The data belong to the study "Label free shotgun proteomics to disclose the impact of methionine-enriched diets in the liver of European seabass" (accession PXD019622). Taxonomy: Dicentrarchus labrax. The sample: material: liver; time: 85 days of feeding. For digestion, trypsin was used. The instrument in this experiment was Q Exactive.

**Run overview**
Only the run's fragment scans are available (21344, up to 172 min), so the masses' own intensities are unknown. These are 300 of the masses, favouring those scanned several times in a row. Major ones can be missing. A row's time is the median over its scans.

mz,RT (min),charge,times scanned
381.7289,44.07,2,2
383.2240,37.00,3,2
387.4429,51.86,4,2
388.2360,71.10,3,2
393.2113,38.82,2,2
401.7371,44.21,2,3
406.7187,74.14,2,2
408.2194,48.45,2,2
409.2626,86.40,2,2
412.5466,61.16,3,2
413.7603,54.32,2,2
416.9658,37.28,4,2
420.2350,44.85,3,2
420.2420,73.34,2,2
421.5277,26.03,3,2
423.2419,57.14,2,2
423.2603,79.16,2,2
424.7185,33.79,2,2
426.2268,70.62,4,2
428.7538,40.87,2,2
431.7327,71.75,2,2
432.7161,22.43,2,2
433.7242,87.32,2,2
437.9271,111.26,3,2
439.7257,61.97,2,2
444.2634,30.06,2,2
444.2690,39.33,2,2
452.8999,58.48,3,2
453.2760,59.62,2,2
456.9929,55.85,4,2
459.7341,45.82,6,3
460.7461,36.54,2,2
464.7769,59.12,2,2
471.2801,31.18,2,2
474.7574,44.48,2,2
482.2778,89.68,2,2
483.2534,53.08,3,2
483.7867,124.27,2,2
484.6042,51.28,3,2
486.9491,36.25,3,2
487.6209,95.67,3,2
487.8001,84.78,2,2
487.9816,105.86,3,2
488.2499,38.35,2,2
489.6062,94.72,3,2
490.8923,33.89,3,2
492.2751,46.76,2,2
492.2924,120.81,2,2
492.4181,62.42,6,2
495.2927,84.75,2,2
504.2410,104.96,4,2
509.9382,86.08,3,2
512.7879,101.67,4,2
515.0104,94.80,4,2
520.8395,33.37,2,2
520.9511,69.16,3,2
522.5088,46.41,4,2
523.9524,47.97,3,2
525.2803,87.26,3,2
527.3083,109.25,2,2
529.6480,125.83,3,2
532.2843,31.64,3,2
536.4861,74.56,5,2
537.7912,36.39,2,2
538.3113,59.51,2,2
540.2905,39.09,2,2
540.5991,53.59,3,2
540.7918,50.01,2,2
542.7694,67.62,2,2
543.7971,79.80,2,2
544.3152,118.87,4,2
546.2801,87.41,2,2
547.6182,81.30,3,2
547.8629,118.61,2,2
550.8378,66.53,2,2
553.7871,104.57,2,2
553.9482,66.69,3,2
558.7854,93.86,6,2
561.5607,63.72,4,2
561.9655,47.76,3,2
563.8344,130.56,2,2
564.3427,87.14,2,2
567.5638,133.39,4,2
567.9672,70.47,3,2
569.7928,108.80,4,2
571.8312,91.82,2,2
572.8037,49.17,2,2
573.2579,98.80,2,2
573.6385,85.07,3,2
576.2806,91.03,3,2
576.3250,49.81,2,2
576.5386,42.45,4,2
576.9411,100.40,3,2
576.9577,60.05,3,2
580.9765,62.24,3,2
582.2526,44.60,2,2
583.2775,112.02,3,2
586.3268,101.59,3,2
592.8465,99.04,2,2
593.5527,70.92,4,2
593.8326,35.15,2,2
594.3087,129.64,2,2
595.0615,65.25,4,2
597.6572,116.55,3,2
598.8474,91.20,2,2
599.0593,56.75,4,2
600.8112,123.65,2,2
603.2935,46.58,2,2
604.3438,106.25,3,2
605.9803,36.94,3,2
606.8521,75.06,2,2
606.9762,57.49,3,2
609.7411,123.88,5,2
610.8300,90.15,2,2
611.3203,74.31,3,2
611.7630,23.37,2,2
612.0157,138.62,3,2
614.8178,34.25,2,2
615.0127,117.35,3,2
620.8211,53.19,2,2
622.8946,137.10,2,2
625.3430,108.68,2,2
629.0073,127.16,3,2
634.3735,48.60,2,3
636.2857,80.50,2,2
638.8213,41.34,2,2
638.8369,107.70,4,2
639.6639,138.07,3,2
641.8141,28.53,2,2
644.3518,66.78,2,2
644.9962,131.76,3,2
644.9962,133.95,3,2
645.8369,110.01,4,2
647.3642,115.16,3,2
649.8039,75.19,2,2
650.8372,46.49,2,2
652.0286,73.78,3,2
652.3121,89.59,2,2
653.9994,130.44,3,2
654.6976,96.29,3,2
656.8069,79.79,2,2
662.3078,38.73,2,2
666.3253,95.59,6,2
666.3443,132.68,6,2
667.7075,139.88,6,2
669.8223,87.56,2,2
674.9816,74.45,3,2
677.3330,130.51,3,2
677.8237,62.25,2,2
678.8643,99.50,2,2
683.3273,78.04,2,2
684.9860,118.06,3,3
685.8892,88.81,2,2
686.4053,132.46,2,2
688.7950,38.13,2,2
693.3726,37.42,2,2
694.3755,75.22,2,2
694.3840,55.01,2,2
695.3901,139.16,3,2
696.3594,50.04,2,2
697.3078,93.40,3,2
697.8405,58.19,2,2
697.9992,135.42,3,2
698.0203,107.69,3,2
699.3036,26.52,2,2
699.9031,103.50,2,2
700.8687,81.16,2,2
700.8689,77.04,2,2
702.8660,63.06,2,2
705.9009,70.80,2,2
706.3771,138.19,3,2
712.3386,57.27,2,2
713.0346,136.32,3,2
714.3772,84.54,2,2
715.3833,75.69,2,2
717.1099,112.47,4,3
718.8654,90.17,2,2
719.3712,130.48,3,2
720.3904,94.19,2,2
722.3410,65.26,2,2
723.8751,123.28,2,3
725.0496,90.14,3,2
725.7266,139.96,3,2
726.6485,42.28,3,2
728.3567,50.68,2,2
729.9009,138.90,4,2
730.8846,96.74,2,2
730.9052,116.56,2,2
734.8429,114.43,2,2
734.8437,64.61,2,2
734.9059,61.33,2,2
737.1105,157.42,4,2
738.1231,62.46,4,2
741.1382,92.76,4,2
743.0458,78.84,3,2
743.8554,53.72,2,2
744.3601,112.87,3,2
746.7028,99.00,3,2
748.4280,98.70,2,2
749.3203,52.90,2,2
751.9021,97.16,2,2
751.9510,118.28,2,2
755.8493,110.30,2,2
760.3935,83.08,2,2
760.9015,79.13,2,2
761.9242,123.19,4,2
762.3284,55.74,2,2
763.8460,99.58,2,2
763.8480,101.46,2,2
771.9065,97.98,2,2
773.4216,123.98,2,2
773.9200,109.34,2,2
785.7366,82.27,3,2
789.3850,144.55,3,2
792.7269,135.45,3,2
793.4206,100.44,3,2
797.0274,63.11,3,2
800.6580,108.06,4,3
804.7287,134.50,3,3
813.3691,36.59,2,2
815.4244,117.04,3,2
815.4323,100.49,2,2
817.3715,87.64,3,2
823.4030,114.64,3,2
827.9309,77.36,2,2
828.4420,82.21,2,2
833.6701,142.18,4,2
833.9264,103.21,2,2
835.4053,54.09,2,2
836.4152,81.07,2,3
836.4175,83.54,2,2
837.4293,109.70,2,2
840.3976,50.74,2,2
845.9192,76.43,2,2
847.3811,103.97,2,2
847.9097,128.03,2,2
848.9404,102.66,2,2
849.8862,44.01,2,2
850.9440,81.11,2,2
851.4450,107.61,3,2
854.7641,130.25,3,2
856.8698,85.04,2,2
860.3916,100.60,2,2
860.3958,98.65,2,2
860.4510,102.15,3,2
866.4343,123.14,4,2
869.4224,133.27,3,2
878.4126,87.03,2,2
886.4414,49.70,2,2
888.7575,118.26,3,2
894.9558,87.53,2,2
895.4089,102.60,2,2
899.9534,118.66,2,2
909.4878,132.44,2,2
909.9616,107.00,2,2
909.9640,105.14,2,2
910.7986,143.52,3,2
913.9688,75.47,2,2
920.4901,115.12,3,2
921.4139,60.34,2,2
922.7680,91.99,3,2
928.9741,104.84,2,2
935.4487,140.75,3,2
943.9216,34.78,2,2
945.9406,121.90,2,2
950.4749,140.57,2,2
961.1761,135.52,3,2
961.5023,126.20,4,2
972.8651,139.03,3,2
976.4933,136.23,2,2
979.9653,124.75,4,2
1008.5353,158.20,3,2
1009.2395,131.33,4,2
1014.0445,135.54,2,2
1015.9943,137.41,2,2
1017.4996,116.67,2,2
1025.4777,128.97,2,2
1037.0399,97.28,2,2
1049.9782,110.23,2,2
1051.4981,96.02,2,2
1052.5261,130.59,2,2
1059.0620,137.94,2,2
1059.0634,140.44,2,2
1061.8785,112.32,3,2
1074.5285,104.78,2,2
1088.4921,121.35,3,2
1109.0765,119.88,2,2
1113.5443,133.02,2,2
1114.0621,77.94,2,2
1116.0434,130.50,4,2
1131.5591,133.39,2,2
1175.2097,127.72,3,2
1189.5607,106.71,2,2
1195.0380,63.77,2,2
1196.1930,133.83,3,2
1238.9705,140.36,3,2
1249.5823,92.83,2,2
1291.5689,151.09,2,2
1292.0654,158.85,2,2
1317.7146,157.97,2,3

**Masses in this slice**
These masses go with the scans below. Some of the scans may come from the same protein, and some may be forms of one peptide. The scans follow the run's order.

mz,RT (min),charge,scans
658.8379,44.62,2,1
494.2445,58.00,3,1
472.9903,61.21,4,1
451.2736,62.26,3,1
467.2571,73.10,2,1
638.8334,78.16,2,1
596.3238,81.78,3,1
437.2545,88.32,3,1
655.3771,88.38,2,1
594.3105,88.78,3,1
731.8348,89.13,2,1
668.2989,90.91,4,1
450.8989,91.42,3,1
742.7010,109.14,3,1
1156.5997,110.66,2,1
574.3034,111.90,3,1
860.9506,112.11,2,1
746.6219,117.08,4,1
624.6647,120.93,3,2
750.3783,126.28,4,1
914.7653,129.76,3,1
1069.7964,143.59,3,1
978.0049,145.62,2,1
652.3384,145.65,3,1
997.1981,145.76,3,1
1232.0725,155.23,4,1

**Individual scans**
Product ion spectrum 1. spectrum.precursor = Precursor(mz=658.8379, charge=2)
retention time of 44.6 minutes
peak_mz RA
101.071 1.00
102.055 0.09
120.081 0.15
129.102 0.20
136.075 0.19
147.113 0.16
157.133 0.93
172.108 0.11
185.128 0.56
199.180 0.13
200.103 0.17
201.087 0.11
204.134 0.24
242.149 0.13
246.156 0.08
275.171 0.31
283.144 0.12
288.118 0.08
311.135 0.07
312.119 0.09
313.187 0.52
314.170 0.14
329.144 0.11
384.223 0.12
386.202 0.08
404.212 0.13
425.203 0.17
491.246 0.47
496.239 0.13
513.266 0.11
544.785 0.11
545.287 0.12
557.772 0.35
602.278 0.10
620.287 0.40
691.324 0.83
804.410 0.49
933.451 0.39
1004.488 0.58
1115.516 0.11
Peak labels:
147.113 → y1
204.134 → y2
275.171 → y3
404.212 → y4
491.246 → y5
620.287 → y6
691.324 → y7
804.410 → y8
933.451 → y9
1004.488 → y10
185.128 → b2
313.187 → b3
384.223 → b4
513.266 → b5
129.102 → y1-H2O
386.202 → y4-H2O
602.278 → y6-H2O
1115.516 → y11-NH3
557.772 → y11-H2O^2
496.239 → b5-NH3
157.133 → a2
172.108 → internal QA-CO
200.103 → internal QA
201.087 → internal AE
242.149 → internal LQ
288.118 → internal AES
311.135 → internal QAE-H2O
314.170 → internal AEL
329.144 → internal QAE
101.071 → imm Q
102.055 → imm E
Peptide matches:
1) ALQAELAESEAGK	99%
Source protein: Sepiapterin reductase (A0A8C4FCE9)

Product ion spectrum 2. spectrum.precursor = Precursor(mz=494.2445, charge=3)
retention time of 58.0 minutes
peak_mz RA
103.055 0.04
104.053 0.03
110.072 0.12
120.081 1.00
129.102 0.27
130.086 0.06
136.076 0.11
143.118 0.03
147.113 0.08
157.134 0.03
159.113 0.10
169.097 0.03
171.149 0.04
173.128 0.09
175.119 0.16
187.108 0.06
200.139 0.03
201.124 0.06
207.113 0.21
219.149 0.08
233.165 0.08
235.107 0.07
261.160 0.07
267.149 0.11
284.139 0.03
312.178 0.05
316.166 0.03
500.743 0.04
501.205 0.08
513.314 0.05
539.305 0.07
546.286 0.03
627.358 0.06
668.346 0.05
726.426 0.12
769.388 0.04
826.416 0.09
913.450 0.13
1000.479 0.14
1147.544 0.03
Peak labels:
175.119 → y1
312.178 → y2
539.305 → y4
668.346 → y5
769.388 → y6
826.416 → y7
913.450 → y8
1000.479 → y9
500.743 → y9^2
1147.544 → y10
187.108 → b2
169.097 → b2-H2O
316.166 → b3-H2O
159.113 → a2
207.113 → internal SF-CO
235.107 → internal SF
110.072 → imm H
120.081 → imm F
Peptide matches:
1) VSFFSSGTENLHR	99%
Source protein: 2-oxoglutarate and iron dependent oxygenase domain containing 3 (ogfod3, E6ZGI8)

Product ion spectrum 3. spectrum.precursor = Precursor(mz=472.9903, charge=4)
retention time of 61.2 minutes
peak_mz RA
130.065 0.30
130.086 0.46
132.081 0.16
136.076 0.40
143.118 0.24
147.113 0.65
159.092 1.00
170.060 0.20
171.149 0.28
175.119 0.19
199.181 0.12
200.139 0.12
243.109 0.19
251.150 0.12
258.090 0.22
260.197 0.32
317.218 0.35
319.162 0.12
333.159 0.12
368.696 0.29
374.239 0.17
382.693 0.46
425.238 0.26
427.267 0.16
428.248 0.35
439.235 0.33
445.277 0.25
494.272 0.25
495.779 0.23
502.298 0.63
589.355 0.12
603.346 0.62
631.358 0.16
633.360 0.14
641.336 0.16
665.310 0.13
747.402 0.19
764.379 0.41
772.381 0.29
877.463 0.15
Peak labels:
147.113 → y1
260.197 → y2
374.239 → y3
445.277 → y4
502.298 → y5
603.346 → y6
494.272 → b4
641.336 → b5
772.381 → b6
130.086 → y1-NH3
427.267 → y4-H2O
428.248 → y4-NH3
243.109 → internal GAN
Peptide matches:
1) KDIHFMPC[Carbamidomethyl]SGLTGANLK	99%
Source protein: Tr-type G domain-containing protein (gspt1l, A0A8C4H2C1)

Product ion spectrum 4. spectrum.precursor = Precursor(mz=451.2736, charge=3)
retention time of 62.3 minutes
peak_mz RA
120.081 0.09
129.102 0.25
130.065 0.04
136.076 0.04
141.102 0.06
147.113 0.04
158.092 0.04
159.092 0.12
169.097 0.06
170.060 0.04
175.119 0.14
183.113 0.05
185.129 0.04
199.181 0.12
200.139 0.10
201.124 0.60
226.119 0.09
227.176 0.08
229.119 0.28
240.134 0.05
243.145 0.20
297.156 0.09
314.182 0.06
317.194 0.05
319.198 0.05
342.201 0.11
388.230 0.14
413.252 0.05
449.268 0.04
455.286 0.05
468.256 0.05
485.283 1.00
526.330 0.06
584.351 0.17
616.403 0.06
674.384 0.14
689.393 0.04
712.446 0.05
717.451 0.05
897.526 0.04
Peak labels:
175.119 → y1
317.194 → y3
388.230 → y4
485.283 → y5
243.145 → y5^2
584.351 → y6
712.446 → y7
897.526 → y9
449.268 → y9^2
229.119 → b2
342.201 → b3
455.286 → b4
158.092 → y1-NH3
468.256 → y5-NH3
201.124 → a2
141.102 → internal PA-CO
169.097 → internal PA
185.129 → internal LA
199.181 → internal LL-CO
227.176 → internal LL
240.134 → internal PAA
314.182 → internal ANK
413.252 → internal ANKV
Peptide matches:
1) DLLLANKVPAAAR	99%
Source protein: 60S acidic ribosomal protein P0 (A0A8C4DFZ8)

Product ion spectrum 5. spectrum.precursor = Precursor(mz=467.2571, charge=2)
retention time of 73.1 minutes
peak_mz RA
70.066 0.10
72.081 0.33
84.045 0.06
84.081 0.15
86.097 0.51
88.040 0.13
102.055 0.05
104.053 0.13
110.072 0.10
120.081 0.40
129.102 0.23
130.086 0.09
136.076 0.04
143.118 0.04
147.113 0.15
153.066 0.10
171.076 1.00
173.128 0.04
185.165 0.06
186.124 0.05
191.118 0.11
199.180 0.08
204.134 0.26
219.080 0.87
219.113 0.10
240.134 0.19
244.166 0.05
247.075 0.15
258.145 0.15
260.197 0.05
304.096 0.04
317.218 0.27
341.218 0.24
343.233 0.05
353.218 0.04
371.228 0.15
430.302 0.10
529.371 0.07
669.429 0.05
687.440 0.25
Peak labels:
147.113 → y1
204.134 → y2
317.218 → y3
430.302 → y4
529.371 → y5
687.440 → y7
247.075 → b2
304.096 → b3
129.102 → y1-H2O
130.086 → y1-NH3
186.124 → y2-H2O
669.429 → y7-H2O
88.040 → a1
219.080 → a2
240.134 → internal GTV-H2O
258.145 → internal GTV
371.228 → internal GTVI
72.081 → imm V
84.081 → imm K-NH3
86.097 → imm L/I
104.053 → imm M
Peptide matches:
1) DMGTVILGK	99%
Source protein: Tr-type G domain-containing protein (gspt1l, A0A8C4H2C1)

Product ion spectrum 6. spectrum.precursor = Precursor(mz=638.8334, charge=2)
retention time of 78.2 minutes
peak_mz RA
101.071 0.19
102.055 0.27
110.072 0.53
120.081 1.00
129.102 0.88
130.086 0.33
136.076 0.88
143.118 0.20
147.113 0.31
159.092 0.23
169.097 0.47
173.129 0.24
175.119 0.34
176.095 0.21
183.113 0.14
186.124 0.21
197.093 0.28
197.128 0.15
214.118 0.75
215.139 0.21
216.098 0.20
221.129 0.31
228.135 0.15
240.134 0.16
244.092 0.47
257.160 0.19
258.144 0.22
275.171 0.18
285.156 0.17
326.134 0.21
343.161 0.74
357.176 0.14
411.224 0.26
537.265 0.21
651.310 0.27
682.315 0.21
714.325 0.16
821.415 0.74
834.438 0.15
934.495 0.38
Peak labels:
147.113 → y1
275.171 → y2
537.265 → y4
651.310 → y5
821.415 → y7
934.495 → y8
214.118 → b2
343.161 → b3
129.102 → y1-H2O
130.086 → y1-NH3
257.160 → y2-H2O
258.144 → y2-NH3
197.093 → b2-NH3
326.134 → b3-NH3
186.124 → a2
216.098 → internal NE-CO
228.135 → internal LN
244.092 → internal NE
285.156 → internal GLN
357.176 → internal NEL
101.071 → imm Q
102.055 → imm E
120.081 → imm F
Peptide matches:
1) VNELGLNFN[Deamidated]QK	95%
Source protein: Non-selective voltage-gated ion channel VDAC3 (vdac3, A0A8C4EDF4)

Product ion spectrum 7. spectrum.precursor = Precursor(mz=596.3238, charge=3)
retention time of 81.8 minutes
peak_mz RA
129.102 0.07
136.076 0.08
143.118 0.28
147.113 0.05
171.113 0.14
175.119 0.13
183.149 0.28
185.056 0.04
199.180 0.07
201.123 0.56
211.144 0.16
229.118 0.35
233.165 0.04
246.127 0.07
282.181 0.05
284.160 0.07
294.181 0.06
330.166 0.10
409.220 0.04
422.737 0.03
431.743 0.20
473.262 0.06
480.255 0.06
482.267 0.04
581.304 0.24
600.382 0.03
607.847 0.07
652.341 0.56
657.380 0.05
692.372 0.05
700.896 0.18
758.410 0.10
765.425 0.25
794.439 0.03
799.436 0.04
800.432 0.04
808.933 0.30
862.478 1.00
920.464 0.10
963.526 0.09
Peak labels:
175.119 → y1
600.382 → y5
607.847 → y10^2
657.380 → y11^2
700.896 → y12^2
758.410 → y13^2
808.933 → y14^2
171.113 → b2
143.118 → a2
Peptide matches:
1) AVTDSVVTREEAQLLR	90%
Source protein: 2-oxoglutarate and iron dependent oxygenase domain containing 3 (ogfod3, E6ZGI8)

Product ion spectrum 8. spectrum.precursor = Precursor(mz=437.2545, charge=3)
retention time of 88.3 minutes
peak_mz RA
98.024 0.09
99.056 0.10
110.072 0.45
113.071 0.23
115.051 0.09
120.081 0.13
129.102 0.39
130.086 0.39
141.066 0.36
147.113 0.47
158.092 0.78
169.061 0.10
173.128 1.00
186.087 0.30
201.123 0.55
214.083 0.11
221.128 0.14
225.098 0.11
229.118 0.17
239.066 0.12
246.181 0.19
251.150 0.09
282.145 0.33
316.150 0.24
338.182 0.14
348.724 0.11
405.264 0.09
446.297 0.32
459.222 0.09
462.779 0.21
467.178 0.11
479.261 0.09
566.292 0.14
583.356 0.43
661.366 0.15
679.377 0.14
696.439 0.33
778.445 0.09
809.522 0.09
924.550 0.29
Peak labels:
147.113 → y1
246.181 → y2
446.297 → y4
583.356 → y5
696.439 → y6
348.724 → y6^2
809.522 → y7
405.264 → y7^2
924.550 → y8
462.779 → y8^2
186.087 → b2
129.102 → y1-H2O
130.086 → y1-NH3
169.061 → b2-NH3
158.092 → a2
173.128 → internal SI-CO
201.123 → internal SI
225.098 → internal HS
229.118 → internal ID
251.150 → internal LH
316.150 → internal SID
338.182 → internal LHS
479.261 → internal DILH
110.072 → imm H
Peptide matches:
1) NASIDILHSIVK	99%
Source protein: PCI domain-containing protein (LOC127355769, A0A8P4K7M0)

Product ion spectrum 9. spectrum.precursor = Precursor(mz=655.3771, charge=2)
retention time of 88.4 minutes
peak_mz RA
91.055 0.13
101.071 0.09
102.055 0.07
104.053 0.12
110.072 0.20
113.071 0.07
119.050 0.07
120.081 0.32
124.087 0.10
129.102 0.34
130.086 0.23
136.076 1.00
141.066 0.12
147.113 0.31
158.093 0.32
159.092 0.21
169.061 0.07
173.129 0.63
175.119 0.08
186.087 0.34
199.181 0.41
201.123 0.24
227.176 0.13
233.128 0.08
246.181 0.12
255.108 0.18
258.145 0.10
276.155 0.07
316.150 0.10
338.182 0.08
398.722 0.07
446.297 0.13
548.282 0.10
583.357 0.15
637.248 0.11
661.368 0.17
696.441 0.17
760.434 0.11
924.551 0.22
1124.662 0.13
The same neutral mass as scan 8, in a different charge state and at about the same time. Shared peaks include that scan's b2, y1, y2, y4, y5, y6 and y8.
Peak labels:
147.113 → y1
246.181 → y2
446.297 → y4
583.357 → y5
696.441 → y6
924.551 → y8
1124.662 → y10
186.087 → b2
129.102 → y1-H2O
130.086 → y1-NH3
169.061 → b2-NH3
255.108 → b3-H2O
158.093 → a2
316.150 → internal SID
338.182 → internal LHS
110.072 → imm H
Peptide matches:
1) NASIDILHSIVK	99%
Source protein: PCI domain-containing protein (LOC127355769, A0A8P4K7M0)

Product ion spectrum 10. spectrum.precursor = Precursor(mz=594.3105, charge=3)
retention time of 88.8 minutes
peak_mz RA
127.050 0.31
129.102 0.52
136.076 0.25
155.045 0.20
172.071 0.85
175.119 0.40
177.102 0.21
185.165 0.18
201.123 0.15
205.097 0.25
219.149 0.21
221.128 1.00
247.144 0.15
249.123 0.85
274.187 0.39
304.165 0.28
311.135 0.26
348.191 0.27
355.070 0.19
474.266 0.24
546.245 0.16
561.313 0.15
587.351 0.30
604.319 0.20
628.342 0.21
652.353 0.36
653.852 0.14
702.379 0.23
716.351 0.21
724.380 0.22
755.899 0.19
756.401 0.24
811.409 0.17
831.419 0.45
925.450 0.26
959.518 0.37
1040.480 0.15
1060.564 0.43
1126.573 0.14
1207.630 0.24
Peak labels:
175.119 → y1
274.187 → y2
474.266 → y4
587.351 → y5
702.379 → y6
831.419 → y7
959.518 → y8
1060.564 → y9
1207.630 → y10
604.319 → y10^2
653.852 → y11^2
755.899 → y13^2
172.071 → b2
155.045 → b2-NH3
311.135 → b4-NH3
177.102 → internal GF-CO
205.097 → internal GF
219.149 → internal FV-CO
221.128 → internal FT-CO
247.144 → internal FV
249.123 → internal FT
304.165 → internal VGF
348.191 → internal VFT
756.401 → y13^2 isotope
Peptide matches:
1) GNVGFVFTKEDLAEVR	99%
Source protein: 60S acidic ribosomal protein P0 (A0A8C4DFZ8)

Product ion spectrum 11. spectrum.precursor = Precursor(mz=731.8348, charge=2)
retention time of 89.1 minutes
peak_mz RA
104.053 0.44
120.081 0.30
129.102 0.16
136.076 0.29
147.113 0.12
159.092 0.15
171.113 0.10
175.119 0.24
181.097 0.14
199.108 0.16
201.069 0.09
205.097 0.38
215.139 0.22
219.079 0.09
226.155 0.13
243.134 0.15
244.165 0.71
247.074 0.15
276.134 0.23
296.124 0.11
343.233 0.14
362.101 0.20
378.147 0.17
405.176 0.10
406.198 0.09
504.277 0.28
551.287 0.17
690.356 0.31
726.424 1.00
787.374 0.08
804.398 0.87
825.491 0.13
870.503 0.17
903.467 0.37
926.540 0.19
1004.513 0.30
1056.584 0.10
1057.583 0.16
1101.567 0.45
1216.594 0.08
Peak labels:
175.119 → y1
504.277 → y4
690.356 → y5
804.398 → y6
903.467 → y7
1004.513 → y8
1101.567 → y9
551.287 → y9^2
1216.594 → y10
247.074 → b2
362.101 → b3
787.374 → y6-NH3
219.079 → a2
171.113 → internal PT-CO
181.097 → internal PT-H2O
199.108 → internal PT
215.139 → internal LE-CO
243.134 → internal LE
104.053 → imm M
159.092 → imm W
Peptide matches:
1) MDDPTVNWSLER	99%
Source protein: Tr-type G domain-containing protein (gspt1l, A0A8C4H2C1)
Looks chimeric with: FGAEWAQNTIVPK, 2+, precursor 730.88. Ions: y1 147.113, b2 205.097, y2 244.165, b3 276.134, y3 343.233, b4 405.176, y8 870.503, y9 1056.584

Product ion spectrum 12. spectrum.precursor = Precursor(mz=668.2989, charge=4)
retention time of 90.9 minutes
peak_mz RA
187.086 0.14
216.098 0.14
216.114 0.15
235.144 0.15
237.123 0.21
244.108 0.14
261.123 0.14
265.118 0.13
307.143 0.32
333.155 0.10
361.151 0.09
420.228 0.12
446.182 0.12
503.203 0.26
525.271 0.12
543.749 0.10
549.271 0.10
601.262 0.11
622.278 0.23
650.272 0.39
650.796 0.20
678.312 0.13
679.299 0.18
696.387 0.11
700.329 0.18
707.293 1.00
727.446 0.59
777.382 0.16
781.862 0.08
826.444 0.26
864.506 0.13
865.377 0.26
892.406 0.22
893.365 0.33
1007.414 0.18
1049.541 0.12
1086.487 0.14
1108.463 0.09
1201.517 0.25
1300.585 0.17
Peak labels:
307.143 → y2
420.228 → y3
549.271 → y4
678.312 → y5
777.382 → y6
892.406 → y7
1086.487 → y9
543.749 → y9^2
1201.517 → y10
601.262 → y10^2
1300.585 → y11
650.796 → y11^2
700.329 → y12^2
781.862 → y13^2
446.182 → b3
503.203 → b4
650.272 → b5
707.293 → b6
893.365 → b7
1007.414 → b8
1108.463 → b9
622.278 → a5
679.299 → a6
865.377 → a7
216.098 → internal NT
216.114 → internal GW-CO
237.123 → internal TY-CO
244.108 → internal GW
265.118 → internal TY
Peptide matches:
1) RC[Carbamidomethyl]EGFGWNTYVVDGHDVEELC[Carbamidomethyl]K	99%
Source protein: Transketolase (tktb, A0A8C4HB22)

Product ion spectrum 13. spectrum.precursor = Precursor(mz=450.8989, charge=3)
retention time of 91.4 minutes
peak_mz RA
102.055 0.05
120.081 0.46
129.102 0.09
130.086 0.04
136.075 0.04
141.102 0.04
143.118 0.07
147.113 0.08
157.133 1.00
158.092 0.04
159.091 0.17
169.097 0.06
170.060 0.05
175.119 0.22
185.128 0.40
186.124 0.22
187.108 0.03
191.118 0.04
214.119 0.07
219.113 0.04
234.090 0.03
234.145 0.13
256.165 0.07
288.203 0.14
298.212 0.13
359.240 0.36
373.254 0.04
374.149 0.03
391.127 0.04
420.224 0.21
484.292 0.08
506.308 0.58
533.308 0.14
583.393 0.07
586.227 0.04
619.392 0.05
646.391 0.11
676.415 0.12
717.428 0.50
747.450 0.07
Peak labels:
175.119 → y1
288.203 → y2
359.240 → y3
506.308 → y4
619.392 → y5
676.415 → y6
747.450 → y7
214.119 → b2
374.149 → b3
158.092 → y1-NH3
586.227 → b5-H2O
186.124 → a2
391.127 → internal C[Carbamidomethyl]TE
102.055 → imm E
120.081 → imm F
Peptide matches:
1) NVC[Carbamidomethyl]TEAGLFAIR	99%
Source protein: 26S proteasome regulatory subunit 10B (psmc6, A0A8C4NTF4)
Looks chimeric with: AIALLWSK, 2+, precursor 451.28. Ions: y1 147.113, b2 185.128, y2 234.145, b3 256.165, y3 420.224, y4 533.308, y5 646.391, y6 717.428

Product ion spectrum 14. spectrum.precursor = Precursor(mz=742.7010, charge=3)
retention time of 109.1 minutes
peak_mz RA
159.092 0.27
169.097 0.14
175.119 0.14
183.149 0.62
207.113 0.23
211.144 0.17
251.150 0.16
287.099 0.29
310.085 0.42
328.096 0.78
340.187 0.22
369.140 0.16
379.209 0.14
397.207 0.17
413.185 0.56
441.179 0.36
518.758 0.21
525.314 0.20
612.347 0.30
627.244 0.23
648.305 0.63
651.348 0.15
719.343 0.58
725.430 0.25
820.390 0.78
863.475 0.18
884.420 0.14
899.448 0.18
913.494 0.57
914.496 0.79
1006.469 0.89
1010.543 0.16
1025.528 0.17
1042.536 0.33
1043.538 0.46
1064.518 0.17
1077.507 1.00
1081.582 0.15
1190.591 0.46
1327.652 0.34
Peak labels:
175.119 → y1
648.305 → y6
719.343 → y7
820.390 → y8
1006.469 → y9
1077.507 → y10
1190.591 → y11
1327.652 → y12
899.448 → b9
518.758 → b10^2
369.140 → b4-NH3
287.099 → internal N[Deamidated]GN
159.092 → imm W
Peptide matches:
1) VN[Deamidated]GNLETAVHLAWTAGSNNTR	85%
Source protein: Non-selective voltage-gated ion channel VDAC3 (vdac3, A0A8C4EDF4)

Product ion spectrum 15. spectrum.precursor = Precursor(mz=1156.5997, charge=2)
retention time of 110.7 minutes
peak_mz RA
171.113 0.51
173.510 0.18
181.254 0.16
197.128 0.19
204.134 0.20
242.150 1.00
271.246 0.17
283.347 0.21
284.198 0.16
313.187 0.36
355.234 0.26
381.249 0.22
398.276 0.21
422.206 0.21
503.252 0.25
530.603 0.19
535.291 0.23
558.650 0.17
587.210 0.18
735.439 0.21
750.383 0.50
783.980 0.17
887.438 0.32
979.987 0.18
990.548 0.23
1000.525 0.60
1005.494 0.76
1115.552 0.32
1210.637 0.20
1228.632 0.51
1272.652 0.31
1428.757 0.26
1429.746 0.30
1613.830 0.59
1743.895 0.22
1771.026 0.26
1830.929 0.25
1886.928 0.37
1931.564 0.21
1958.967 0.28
Peak labels:
204.134 → y2
422.206 → y4
535.291 → y5
750.383 → y8
887.438 → y9
1000.525 → y10
1115.552 → y11
1228.632 → y12
1428.757 → y14
1613.830 → y17
1886.928 → y20
171.113 → b2
242.150 → b3
355.234 → b4
313.187 → internal ALAG
Peptide matches:
1) GLALAGSEGGASILDLHSGALSMGK	99%
Source protein: 2-oxoglutarate and iron dependent oxygenase domain containing 3 (ogfod3, E6ZGI8)

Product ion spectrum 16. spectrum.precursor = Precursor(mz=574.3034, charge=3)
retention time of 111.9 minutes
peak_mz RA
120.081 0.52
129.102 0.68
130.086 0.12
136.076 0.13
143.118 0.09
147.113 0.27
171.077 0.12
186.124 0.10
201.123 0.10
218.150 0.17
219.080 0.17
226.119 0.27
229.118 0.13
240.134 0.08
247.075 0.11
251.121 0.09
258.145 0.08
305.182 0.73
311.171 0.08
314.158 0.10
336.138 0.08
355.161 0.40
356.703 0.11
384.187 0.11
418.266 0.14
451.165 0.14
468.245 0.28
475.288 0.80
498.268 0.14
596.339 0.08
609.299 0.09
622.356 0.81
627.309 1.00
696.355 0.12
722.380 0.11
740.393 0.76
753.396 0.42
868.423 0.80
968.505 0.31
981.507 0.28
Peak labels:
147.113 → y1
218.150 → y2
305.182 → y3
418.266 → y4
475.288 → y5
622.356 → y6
753.396 → y7
868.423 → y8
981.507 → y9
498.268 → b5
627.309 → b6
314.158 → b6^2
740.393 → b7
968.505 → b9
129.102 → y1-H2O
130.086 → y1-NH3
201.123 → y2-NH3
609.299 → b6-H2O
722.380 → b7-H2O
186.124 → internal GK
219.080 → internal DM-CO
226.119 → internal PQ
229.118 → internal LD
240.134 → internal GIS-H2O
247.075 → internal DM
258.145 → internal GIS
336.138 → internal MFG
355.161 → internal PQE
451.165 → internal DMFG
468.245 → internal PQEL
696.355 → internal PQELLD
120.081 → imm F
Peptide matches:
1) SGKPQELLDMFGISAK	99%
Source protein: Transketolase (tktb, A0A8C4HB22)

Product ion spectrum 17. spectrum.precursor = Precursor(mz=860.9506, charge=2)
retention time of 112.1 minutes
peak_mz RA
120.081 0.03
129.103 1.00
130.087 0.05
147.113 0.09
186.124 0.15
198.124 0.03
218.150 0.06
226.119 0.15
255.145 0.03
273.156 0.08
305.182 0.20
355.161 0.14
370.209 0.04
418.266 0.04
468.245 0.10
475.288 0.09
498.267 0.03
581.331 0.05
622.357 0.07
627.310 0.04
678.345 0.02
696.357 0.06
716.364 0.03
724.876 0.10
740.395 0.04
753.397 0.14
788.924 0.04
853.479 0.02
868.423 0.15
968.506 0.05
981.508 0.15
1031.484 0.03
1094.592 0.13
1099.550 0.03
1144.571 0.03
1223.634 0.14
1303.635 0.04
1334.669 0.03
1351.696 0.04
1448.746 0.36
The same neutral mass as scan 16, in a different charge state and at about the same time. The peaks in common include that scan's y2, y3, y4, y5, y6, y7, y8 and y9.
Peak labels:
147.113 → y1
218.150 → y2
305.182 → y3
418.266 → y4
475.288 → y5
622.357 → y6
753.397 → y7
868.423 → y8
981.508 → y9
1094.592 → y10
1223.634 → y11
1351.696 → y12
1448.746 → y13
724.876 → y13^2
788.924 → y14^2
273.156 → b3
370.209 → b4
498.267 → b5
627.310 → b6
740.395 → b7
853.479 → b8
968.506 → b9
1099.550 → b10
1303.635 → b12
129.103 → y1-H2O
130.087 → y1-NH3
1334.669 → y12-NH3
716.364 → y13-NH3^2
255.145 → b3-H2O
186.124 → internal GK
198.124 → internal PQ-CO
226.119 → internal PQ
355.161 → internal PQE
468.245 → internal PQEL
581.331 → internal PQELL
696.357 → internal PQELLD
120.081 → imm F
Peptide matches:
1) SGKPQELLDMFGISAK	99%
Source protein: Transketolase (tktb, A0A8C4HB22)

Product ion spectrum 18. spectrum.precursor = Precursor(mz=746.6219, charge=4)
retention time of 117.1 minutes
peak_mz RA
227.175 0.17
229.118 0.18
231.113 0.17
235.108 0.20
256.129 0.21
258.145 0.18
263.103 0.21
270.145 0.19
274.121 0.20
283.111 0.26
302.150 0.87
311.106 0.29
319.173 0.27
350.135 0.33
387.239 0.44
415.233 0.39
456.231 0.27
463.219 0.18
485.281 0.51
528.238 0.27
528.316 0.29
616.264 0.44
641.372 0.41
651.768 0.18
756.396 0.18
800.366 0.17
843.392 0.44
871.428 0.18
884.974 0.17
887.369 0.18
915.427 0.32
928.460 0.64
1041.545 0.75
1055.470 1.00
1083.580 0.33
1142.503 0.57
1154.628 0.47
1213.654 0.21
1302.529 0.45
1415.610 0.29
Peak labels:
319.173 → y3
456.231 → y4
616.264 → y5
843.392 → y7
1055.470 → y9
528.238 → y9^2
1142.503 → y10
1302.529 → y11
651.768 → y11^2
1415.610 → y12
915.427 → y16^2
928.460 → b8
1041.545 → b9
1154.628 → b10
302.150 → y3-NH3
227.175 → internal IL
274.121 → internal LC[Carbamidomethyl]
415.233 → internal LPGF
528.316 → internal PGFIL
Peptide matches:
1) LKGIEEEEILPGFILC[Carbamidomethyl]SPDNLC[Carbamidomethyl]HSGR	90%
Source protein: a variant or close relative of Tr-type G domain-containing protein (gspt1l, A0A8C4H2C1)

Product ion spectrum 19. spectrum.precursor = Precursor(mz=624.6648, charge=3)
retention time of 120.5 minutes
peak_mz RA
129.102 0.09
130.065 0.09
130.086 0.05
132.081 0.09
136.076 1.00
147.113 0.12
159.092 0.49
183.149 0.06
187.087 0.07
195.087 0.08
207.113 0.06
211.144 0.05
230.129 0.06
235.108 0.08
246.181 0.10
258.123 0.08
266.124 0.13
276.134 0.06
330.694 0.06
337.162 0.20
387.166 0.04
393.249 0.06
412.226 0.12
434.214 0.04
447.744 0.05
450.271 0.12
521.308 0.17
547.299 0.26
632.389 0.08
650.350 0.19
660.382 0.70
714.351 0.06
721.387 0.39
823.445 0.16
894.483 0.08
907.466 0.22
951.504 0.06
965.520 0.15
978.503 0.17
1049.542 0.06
Peak labels:
147.113 → y1
246.181 → y2
393.249 → y3
450.271 → y4
521.308 → y5
650.350 → y6
721.387 → y7
907.466 → y8
978.503 → y9
1049.542 → y10
195.087 → b2
266.124 → b3
337.162 → b4
434.214 → b5
547.299 → b6
660.382 → b7
330.694 → b7^2
823.445 → b8
412.226 → b8^2
894.483 → b9
447.744 → b9^2
965.520 → b10
129.102 → y1-H2O
130.086 → y1-NH3
632.389 → a7
183.149 → internal PI-CO
207.113 → internal YA-CO
211.144 → internal PI
230.129 → internal AW-CO
235.108 → internal YA
258.123 → internal AW
276.134 → internal AGF
387.166 → internal WAE
136.076 → imm Y
159.092 → imm W
Peptide matches:
1) GHAAPILYAAWAEAGFVK	99%
Source protein: Transketolase (tktb, A0A8C4HB22)

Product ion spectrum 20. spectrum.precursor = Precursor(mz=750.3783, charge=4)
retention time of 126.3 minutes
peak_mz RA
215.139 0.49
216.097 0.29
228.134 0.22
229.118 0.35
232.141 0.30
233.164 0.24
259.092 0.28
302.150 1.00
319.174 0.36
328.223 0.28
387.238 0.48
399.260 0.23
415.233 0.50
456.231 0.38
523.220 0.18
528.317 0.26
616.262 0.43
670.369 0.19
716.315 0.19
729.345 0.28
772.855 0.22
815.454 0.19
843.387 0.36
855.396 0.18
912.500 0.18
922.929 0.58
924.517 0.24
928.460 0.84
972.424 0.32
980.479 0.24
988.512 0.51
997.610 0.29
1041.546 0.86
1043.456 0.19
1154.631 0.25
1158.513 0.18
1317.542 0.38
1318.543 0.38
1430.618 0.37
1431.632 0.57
Peak labels:
232.141 → y2
319.174 → y3
456.231 → y4
616.262 → y5
729.345 → y6
843.387 → y7
972.424 → y8
1043.456 → y9
1317.542 → y11
1430.618 → y12
922.929 → y16^2
670.369 → b6
928.460 → b8
1041.546 → b9
1154.631 → b10
302.150 → y3-NH3
228.134 → internal NL
259.092 → internal EE
415.233 → internal LPGF
528.317 → internal PGFIL
1318.543 → y11 isotope
1431.632 → y12 isotope
Peptide matches:
1) LKGIEEEEILPGFILC[Carbamidomethyl]NAENLC[Carbamidomethyl]HSGR	99%
Source protein: Tr-type G domain-containing protein (gspt1l, A0A8C4H2C1)

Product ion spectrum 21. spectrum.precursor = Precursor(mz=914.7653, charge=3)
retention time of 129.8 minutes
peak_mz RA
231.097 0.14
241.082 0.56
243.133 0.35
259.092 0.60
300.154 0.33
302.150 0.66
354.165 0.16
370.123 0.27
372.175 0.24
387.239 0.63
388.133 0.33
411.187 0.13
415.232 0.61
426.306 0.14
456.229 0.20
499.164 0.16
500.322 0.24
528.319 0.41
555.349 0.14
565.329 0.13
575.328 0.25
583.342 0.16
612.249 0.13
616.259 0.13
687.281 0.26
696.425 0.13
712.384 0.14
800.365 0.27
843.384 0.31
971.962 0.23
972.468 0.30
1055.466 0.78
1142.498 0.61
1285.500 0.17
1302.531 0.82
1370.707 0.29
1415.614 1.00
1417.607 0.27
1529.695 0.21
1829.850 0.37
Compared with scan 18, the neutral mass is about 241.18 Da lighter. Shared peaks include that scan's y4, y5, y7, y9, y10, y11 and y12. Shifted by that mass: that scan's b8 to 687.281 (b6 here), b9 to 800.365 (b7 here).
Peak labels:
456.229 → y4
616.259 → y5
843.384 → y7
1055.466 → y9
1142.498 → y10
1302.531 → y11
1415.614 → y12
1829.850 → y16
971.962 → y17^2
300.154 → b3
687.281 → b6
800.365 → b7
302.150 → y3-NH3
1285.500 → y11-NH3
411.187 → b4-H2O
231.097 → internal EE-CO
241.082 → internal EE-H2O
243.133 → internal IE
259.092 → internal EE
354.165 → internal IEE-H2O
370.123 → internal EEE-H2O
372.175 → internal IEE
388.133 → internal EEE
415.232 → internal LPGF
528.319 → internal PGFIL
972.468 → y17^2 isotope
Peptide matches:
1) GIEEEEILPGFILC[Carbamidomethyl]SPDNLC[Carbamidomethyl]HSGR	90%
Source protein: a variant or close relative of Tr-type G domain-containing protein (gspt1l, A0A8C4H2C1)

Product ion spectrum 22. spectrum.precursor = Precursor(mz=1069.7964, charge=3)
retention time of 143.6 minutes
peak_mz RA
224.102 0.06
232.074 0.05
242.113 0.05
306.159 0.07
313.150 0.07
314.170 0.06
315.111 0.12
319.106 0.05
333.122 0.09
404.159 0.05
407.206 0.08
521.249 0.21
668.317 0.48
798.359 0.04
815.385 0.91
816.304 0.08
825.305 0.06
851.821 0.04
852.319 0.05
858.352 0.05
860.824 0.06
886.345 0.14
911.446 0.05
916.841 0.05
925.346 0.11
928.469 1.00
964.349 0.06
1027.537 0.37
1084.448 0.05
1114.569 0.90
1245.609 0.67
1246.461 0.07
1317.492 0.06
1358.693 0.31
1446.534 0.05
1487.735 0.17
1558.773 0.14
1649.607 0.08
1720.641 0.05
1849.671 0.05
Peak labels:
306.159 → y2
407.206 → y3
521.249 → y4
668.317 → y5
815.385 → y6
928.469 → y7
1027.537 → y8
1114.569 → y9
1245.609 → y10
1358.693 → y11
1487.735 → y12
1558.773 → y13
333.122 → b3
404.159 → b4
886.345 → b9
1084.448 → b11
1649.607 → b16
825.305 → b16^2
1720.641 → b17
860.824 → b17^2
1849.671 → b18
925.346 → b18^2
798.359 → y6-NH3
911.446 → y7-NH3
315.111 → b3-H2O
816.304 → b16-H2O^2
851.821 → b17-H2O^2
852.319 → b17-NH3^2
916.841 → b18-NH3^2
858.352 → a9
232.074 → internal C[Carbamidomethyl]A
314.170 → internal AEL
319.106 → internal C[Carbamidomethyl]AS
Peptide matches:
1) ATC[Carbamidomethyl]ASNSGHPTSC[Carbamidomethyl]C[Carbamidomethyl]SAAELMSVLFFNTMR	99%
Source protein: Transketolase (tktb, A0A8C4HB22)

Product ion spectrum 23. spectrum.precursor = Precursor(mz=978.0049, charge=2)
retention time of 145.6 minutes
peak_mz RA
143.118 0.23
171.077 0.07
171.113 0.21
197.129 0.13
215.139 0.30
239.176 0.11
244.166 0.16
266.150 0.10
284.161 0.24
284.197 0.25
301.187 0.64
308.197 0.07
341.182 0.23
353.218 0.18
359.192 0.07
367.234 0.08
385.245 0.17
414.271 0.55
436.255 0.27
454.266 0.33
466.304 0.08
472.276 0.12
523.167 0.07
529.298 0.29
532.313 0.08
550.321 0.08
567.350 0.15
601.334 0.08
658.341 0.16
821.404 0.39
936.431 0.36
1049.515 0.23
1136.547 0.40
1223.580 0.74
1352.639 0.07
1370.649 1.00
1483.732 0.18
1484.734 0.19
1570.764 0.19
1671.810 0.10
Peak labels:
244.166 → y2
301.187 → y3
414.271 → y4
529.298 → y5
658.341 → y6
821.404 → y7
936.431 → y8
1049.515 → y9
1136.547 → y10
1223.580 → y11
1370.649 → y12
1483.732 → y13
1570.764 → y14
1671.810 → y15
171.113 → b2
284.197 → b3
385.245 → b4
472.276 → b5
284.161 → y3-NH3
1352.639 → y12-H2O
367.234 → b4-H2O
454.266 → b5-H2O
567.350 → b6-H2O
143.118 → a2
197.129 → internal IT-H2O
215.139 → internal IT
523.167 → internal DYED
1484.734 → y13 isotope
Peptide matches:
1) GIITSIFSSLDYEDIGPK	99%
Source protein: Hemoglobin beta embryonic-2 (LOC127373149, A0A1L6V011) (or a close relative)

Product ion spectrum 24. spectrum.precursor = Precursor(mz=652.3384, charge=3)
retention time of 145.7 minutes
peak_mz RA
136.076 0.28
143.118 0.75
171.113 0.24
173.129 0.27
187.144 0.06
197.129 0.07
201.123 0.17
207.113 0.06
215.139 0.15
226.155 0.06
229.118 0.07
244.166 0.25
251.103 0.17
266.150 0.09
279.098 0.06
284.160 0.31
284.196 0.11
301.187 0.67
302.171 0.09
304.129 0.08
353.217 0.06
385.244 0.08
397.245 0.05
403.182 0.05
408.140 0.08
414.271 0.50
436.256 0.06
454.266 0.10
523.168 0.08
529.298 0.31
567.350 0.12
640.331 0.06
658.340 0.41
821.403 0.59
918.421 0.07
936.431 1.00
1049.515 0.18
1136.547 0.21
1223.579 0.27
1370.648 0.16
Same neutral mass as scan 23, at another charge and at about the same time. The peaks in common include that scan's y5, y6, y7, y8, y9, y10, y11 and y12.
Peak labels:
244.166 → y2
301.187 → y3
414.271 → y4
529.298 → y5
658.340 → y6
821.403 → y7
936.431 → y8
1049.515 → y9
1136.547 → y10
1223.579 → y11
1370.648 → y12
171.113 → b2
284.196 → b3
385.244 → b4
226.155 → y2-H2O
284.160 → y3-NH3
397.245 → y4-NH3
640.331 → y6-H2O
918.421 → y8-H2O
454.266 → b5-H2O
567.350 → b6-H2O
143.118 → a2
173.129 → internal SI-CO
187.144 → internal IT-CO
197.129 → internal IT-H2O
201.123 → internal SI
215.139 → internal IT
229.118 → internal LD
251.103 → internal DY-CO
279.098 → internal DY
302.171 → internal ITS
403.182 → internal SSLD
408.140 → internal DYE
523.168 → internal DYED
136.076 → imm Y
Peptide matches:
1) GIITSIFSSLDYEDIGPK	99%
Source protein: Hemoglobin beta embryonic-2 (LOC127373149, A0A1L6V011) (or a close relative)

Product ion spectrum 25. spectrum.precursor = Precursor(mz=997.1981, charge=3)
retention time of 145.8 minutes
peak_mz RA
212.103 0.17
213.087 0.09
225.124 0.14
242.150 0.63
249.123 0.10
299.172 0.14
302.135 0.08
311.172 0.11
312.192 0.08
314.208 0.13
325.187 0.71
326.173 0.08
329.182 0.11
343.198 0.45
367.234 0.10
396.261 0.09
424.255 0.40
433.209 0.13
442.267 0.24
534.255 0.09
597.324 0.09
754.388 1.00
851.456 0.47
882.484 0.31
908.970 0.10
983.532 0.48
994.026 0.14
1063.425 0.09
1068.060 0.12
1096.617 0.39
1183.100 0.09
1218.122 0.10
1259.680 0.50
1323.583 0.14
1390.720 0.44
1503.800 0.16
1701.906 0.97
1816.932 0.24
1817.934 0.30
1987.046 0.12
Peak labels:
754.388 → y6
882.484 → y7
983.532 → y8
1096.617 → y9
1259.680 → y10
1390.720 → y11
1503.800 → y12
1701.906 → y14
851.456 → y14^2
1816.932 → y15
908.970 → y15^2
1987.046 → y17
994.026 → y17^2
1218.122 → y21^2
242.150 → b2
343.198 → b3
442.267 → b4
225.124 → b2-NH3
325.187 → b3-H2O
326.173 → b3-NH3
424.255 → b4-H2O
213.087 → internal DP
249.123 → internal TF
302.135 → internal AET
311.172 → internal QTV-H2O
312.192 → internal PTL
314.208 → internal TVI
329.182 → internal QTV
433.209 → internal FGLD
1817.934 → y15 isotope
Peptide matches:
1) IQTVIAETFGLDPTLMYLTKPTFFSR	99%
Source protein: 2-oxoglutarate and iron dependent oxygenase domain containing 3 (ogfod3, E6ZGI8)

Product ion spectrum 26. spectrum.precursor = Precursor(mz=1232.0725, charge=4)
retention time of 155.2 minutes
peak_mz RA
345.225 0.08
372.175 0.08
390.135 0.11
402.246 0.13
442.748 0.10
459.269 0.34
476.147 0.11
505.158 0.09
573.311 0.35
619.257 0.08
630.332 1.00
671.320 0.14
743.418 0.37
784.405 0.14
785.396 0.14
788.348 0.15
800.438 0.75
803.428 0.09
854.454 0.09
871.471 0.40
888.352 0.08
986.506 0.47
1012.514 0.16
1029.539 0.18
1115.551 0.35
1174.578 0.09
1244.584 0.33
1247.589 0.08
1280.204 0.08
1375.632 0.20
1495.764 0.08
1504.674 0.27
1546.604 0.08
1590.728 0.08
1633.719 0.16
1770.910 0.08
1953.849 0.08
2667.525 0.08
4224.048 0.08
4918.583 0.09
Peak labels:
345.225 → y3
402.246 → y4
459.269 → y5
573.311 → y6
630.332 → y7
743.418 → y8
800.438 → y9
871.471 → y10
986.506 → y11
1115.551 → y12
1244.584 → y13
1375.632 → y14
1504.674 → y15
1633.719 → y16
1029.539 → b9
854.454 → y10-NH3
671.320 → b6-H2O
784.405 → b7-H2O
785.396 → b7-NH3
1012.514 → b9-NH3
1495.764 → b14-NH3
372.175 → internal EEL
390.135 → internal MEE
476.147 → internal AC[Carbamidomethyl]DE
505.158 → internal DMEE
Peptide matches:
1) TLQNTMINLGLQNAC[Carbamidomethyl]DEAIYQLGLDMEELEEMEEDAGLGNGGLGR	90%

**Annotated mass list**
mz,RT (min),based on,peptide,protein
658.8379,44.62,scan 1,ALQAELAESEAGK,Sepiapterin reductase (A0A8C4FCE9)
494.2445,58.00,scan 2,VSFFSSGTENLHR,ogfod3
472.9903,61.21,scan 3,KDIHFMPC[Carbamidomethyl]SGLTGANLK,gspt1l
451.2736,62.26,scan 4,DLLLANKVPAAAR,60S acidic ribosomal protein P0 (A0A8C4DFZ8)
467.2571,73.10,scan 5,DMGTVILGK,gspt1l
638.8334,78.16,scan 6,VNELGLNFN[Deamidated]QK,vdac3
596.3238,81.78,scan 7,AVTDSVVTREEAQLLR,ogfod3
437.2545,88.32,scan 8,NASIDILHSIVK,PCI domain-containing protein (A0A8P4K7M0)
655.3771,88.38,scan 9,NASIDILHSIVK,PCI domain-containing protein (A0A8P4K7M0)
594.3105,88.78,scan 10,GNVGFVFTKEDLAEVR,60S acidic ribosomal protein P0 (A0A8C4DFZ8)
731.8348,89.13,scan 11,MDDPTVNWSLER,gspt1l
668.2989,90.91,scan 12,RC[Carbamidomethyl]EGFGWNTYVVDGHDVEELC[Carbamidomethyl]K,tktb
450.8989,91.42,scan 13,NVC[Carbamidomethyl]TEAGLFAIR,psmc6
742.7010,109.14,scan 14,VN[Deamidated]GNLETAVHLAWTAGSNNTR,vdac3
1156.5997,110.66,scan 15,GLALAGSEGGASILDLHSGALSMGK,ogfod3
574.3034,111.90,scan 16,SGKPQELLDMFGISAK,tktb
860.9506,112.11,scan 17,SGKPQELLDMFGISAK,tktb
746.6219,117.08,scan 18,LKGIEEEEILPGFILC[Carbamidomethyl]SPDNLC[Carbamidomethyl]HSGR,a variant or close relative of gspt1l
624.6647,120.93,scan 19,GHAAPILYAAWAEAGFVK,tktb
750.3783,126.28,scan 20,LKGIEEEEILPGFILC[Carbamidomethyl]NAENLC[Carbamidomethyl]HSGR,gspt1l
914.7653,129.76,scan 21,GIEEEEILPGFILC[Carbamidomethyl]SPDNLC[Carbamidomethyl]HSGR,a variant or close relative of gspt1l
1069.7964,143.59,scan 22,ATC[Carbamidomethyl]ASNSGHPTSC[Carbamidomethyl]C[Carbamidomethyl]SAAELMSVLFFNTMR,tktb
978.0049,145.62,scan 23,GIITSIFSSLDYEDIGPK,Hemoglobin beta embryonic-2 (A0A1L6V011) (or a close relative)
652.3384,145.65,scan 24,GIITSIFSSLDYEDIGPK,Hemoglobin beta embryonic-2 (A0A1L6V011) (or a close relative)
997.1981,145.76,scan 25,IQTVIAETFGLDPTLMYLTKPTFFSR,ogfod3
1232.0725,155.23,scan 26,TLQNTMINLGLQNAC[Carbamidomethyl]DEAIYQLGLDMEELEEMEEDAGLGNGGLGR,-

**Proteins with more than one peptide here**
- Scans 2, 7, 15 and 25: 4 peptides of 2-oxoglutarate and iron dependent oxygenase domain containing 3 (ogfod3, E6ZGI8). These scans cover residues 108-123, 129-153, 185-210 and 274-286 of its 321 residues.
- Scans 3, 5, 11, 18, 20 and 21: 6 peptides of Tr-type G domain-containing protein (gspt1l, A0A8C4H2C1) or of its close relatives.
- Scans 4 and 10: 2 peptides of 60S acidic ribosomal protein P0 (A0A8C4DFZ8). These scans cover residues 84-112 of its 321 residues.
- Scans 6 and 14: 2 peptides of Non-selective voltage-gated ion channel VDAC3 (vdac3, A0A8C4EDF4). These scans cover residues 104-114 and 238-258 of its 323 residues.
- Scans 12, 16, 17, 19 and 22: 4 peptides of Transketolase (tktb, A0A8C4HB22). These scans cover residues 29-57, 76-93, 205-226 and 599-614 of its 629 residues.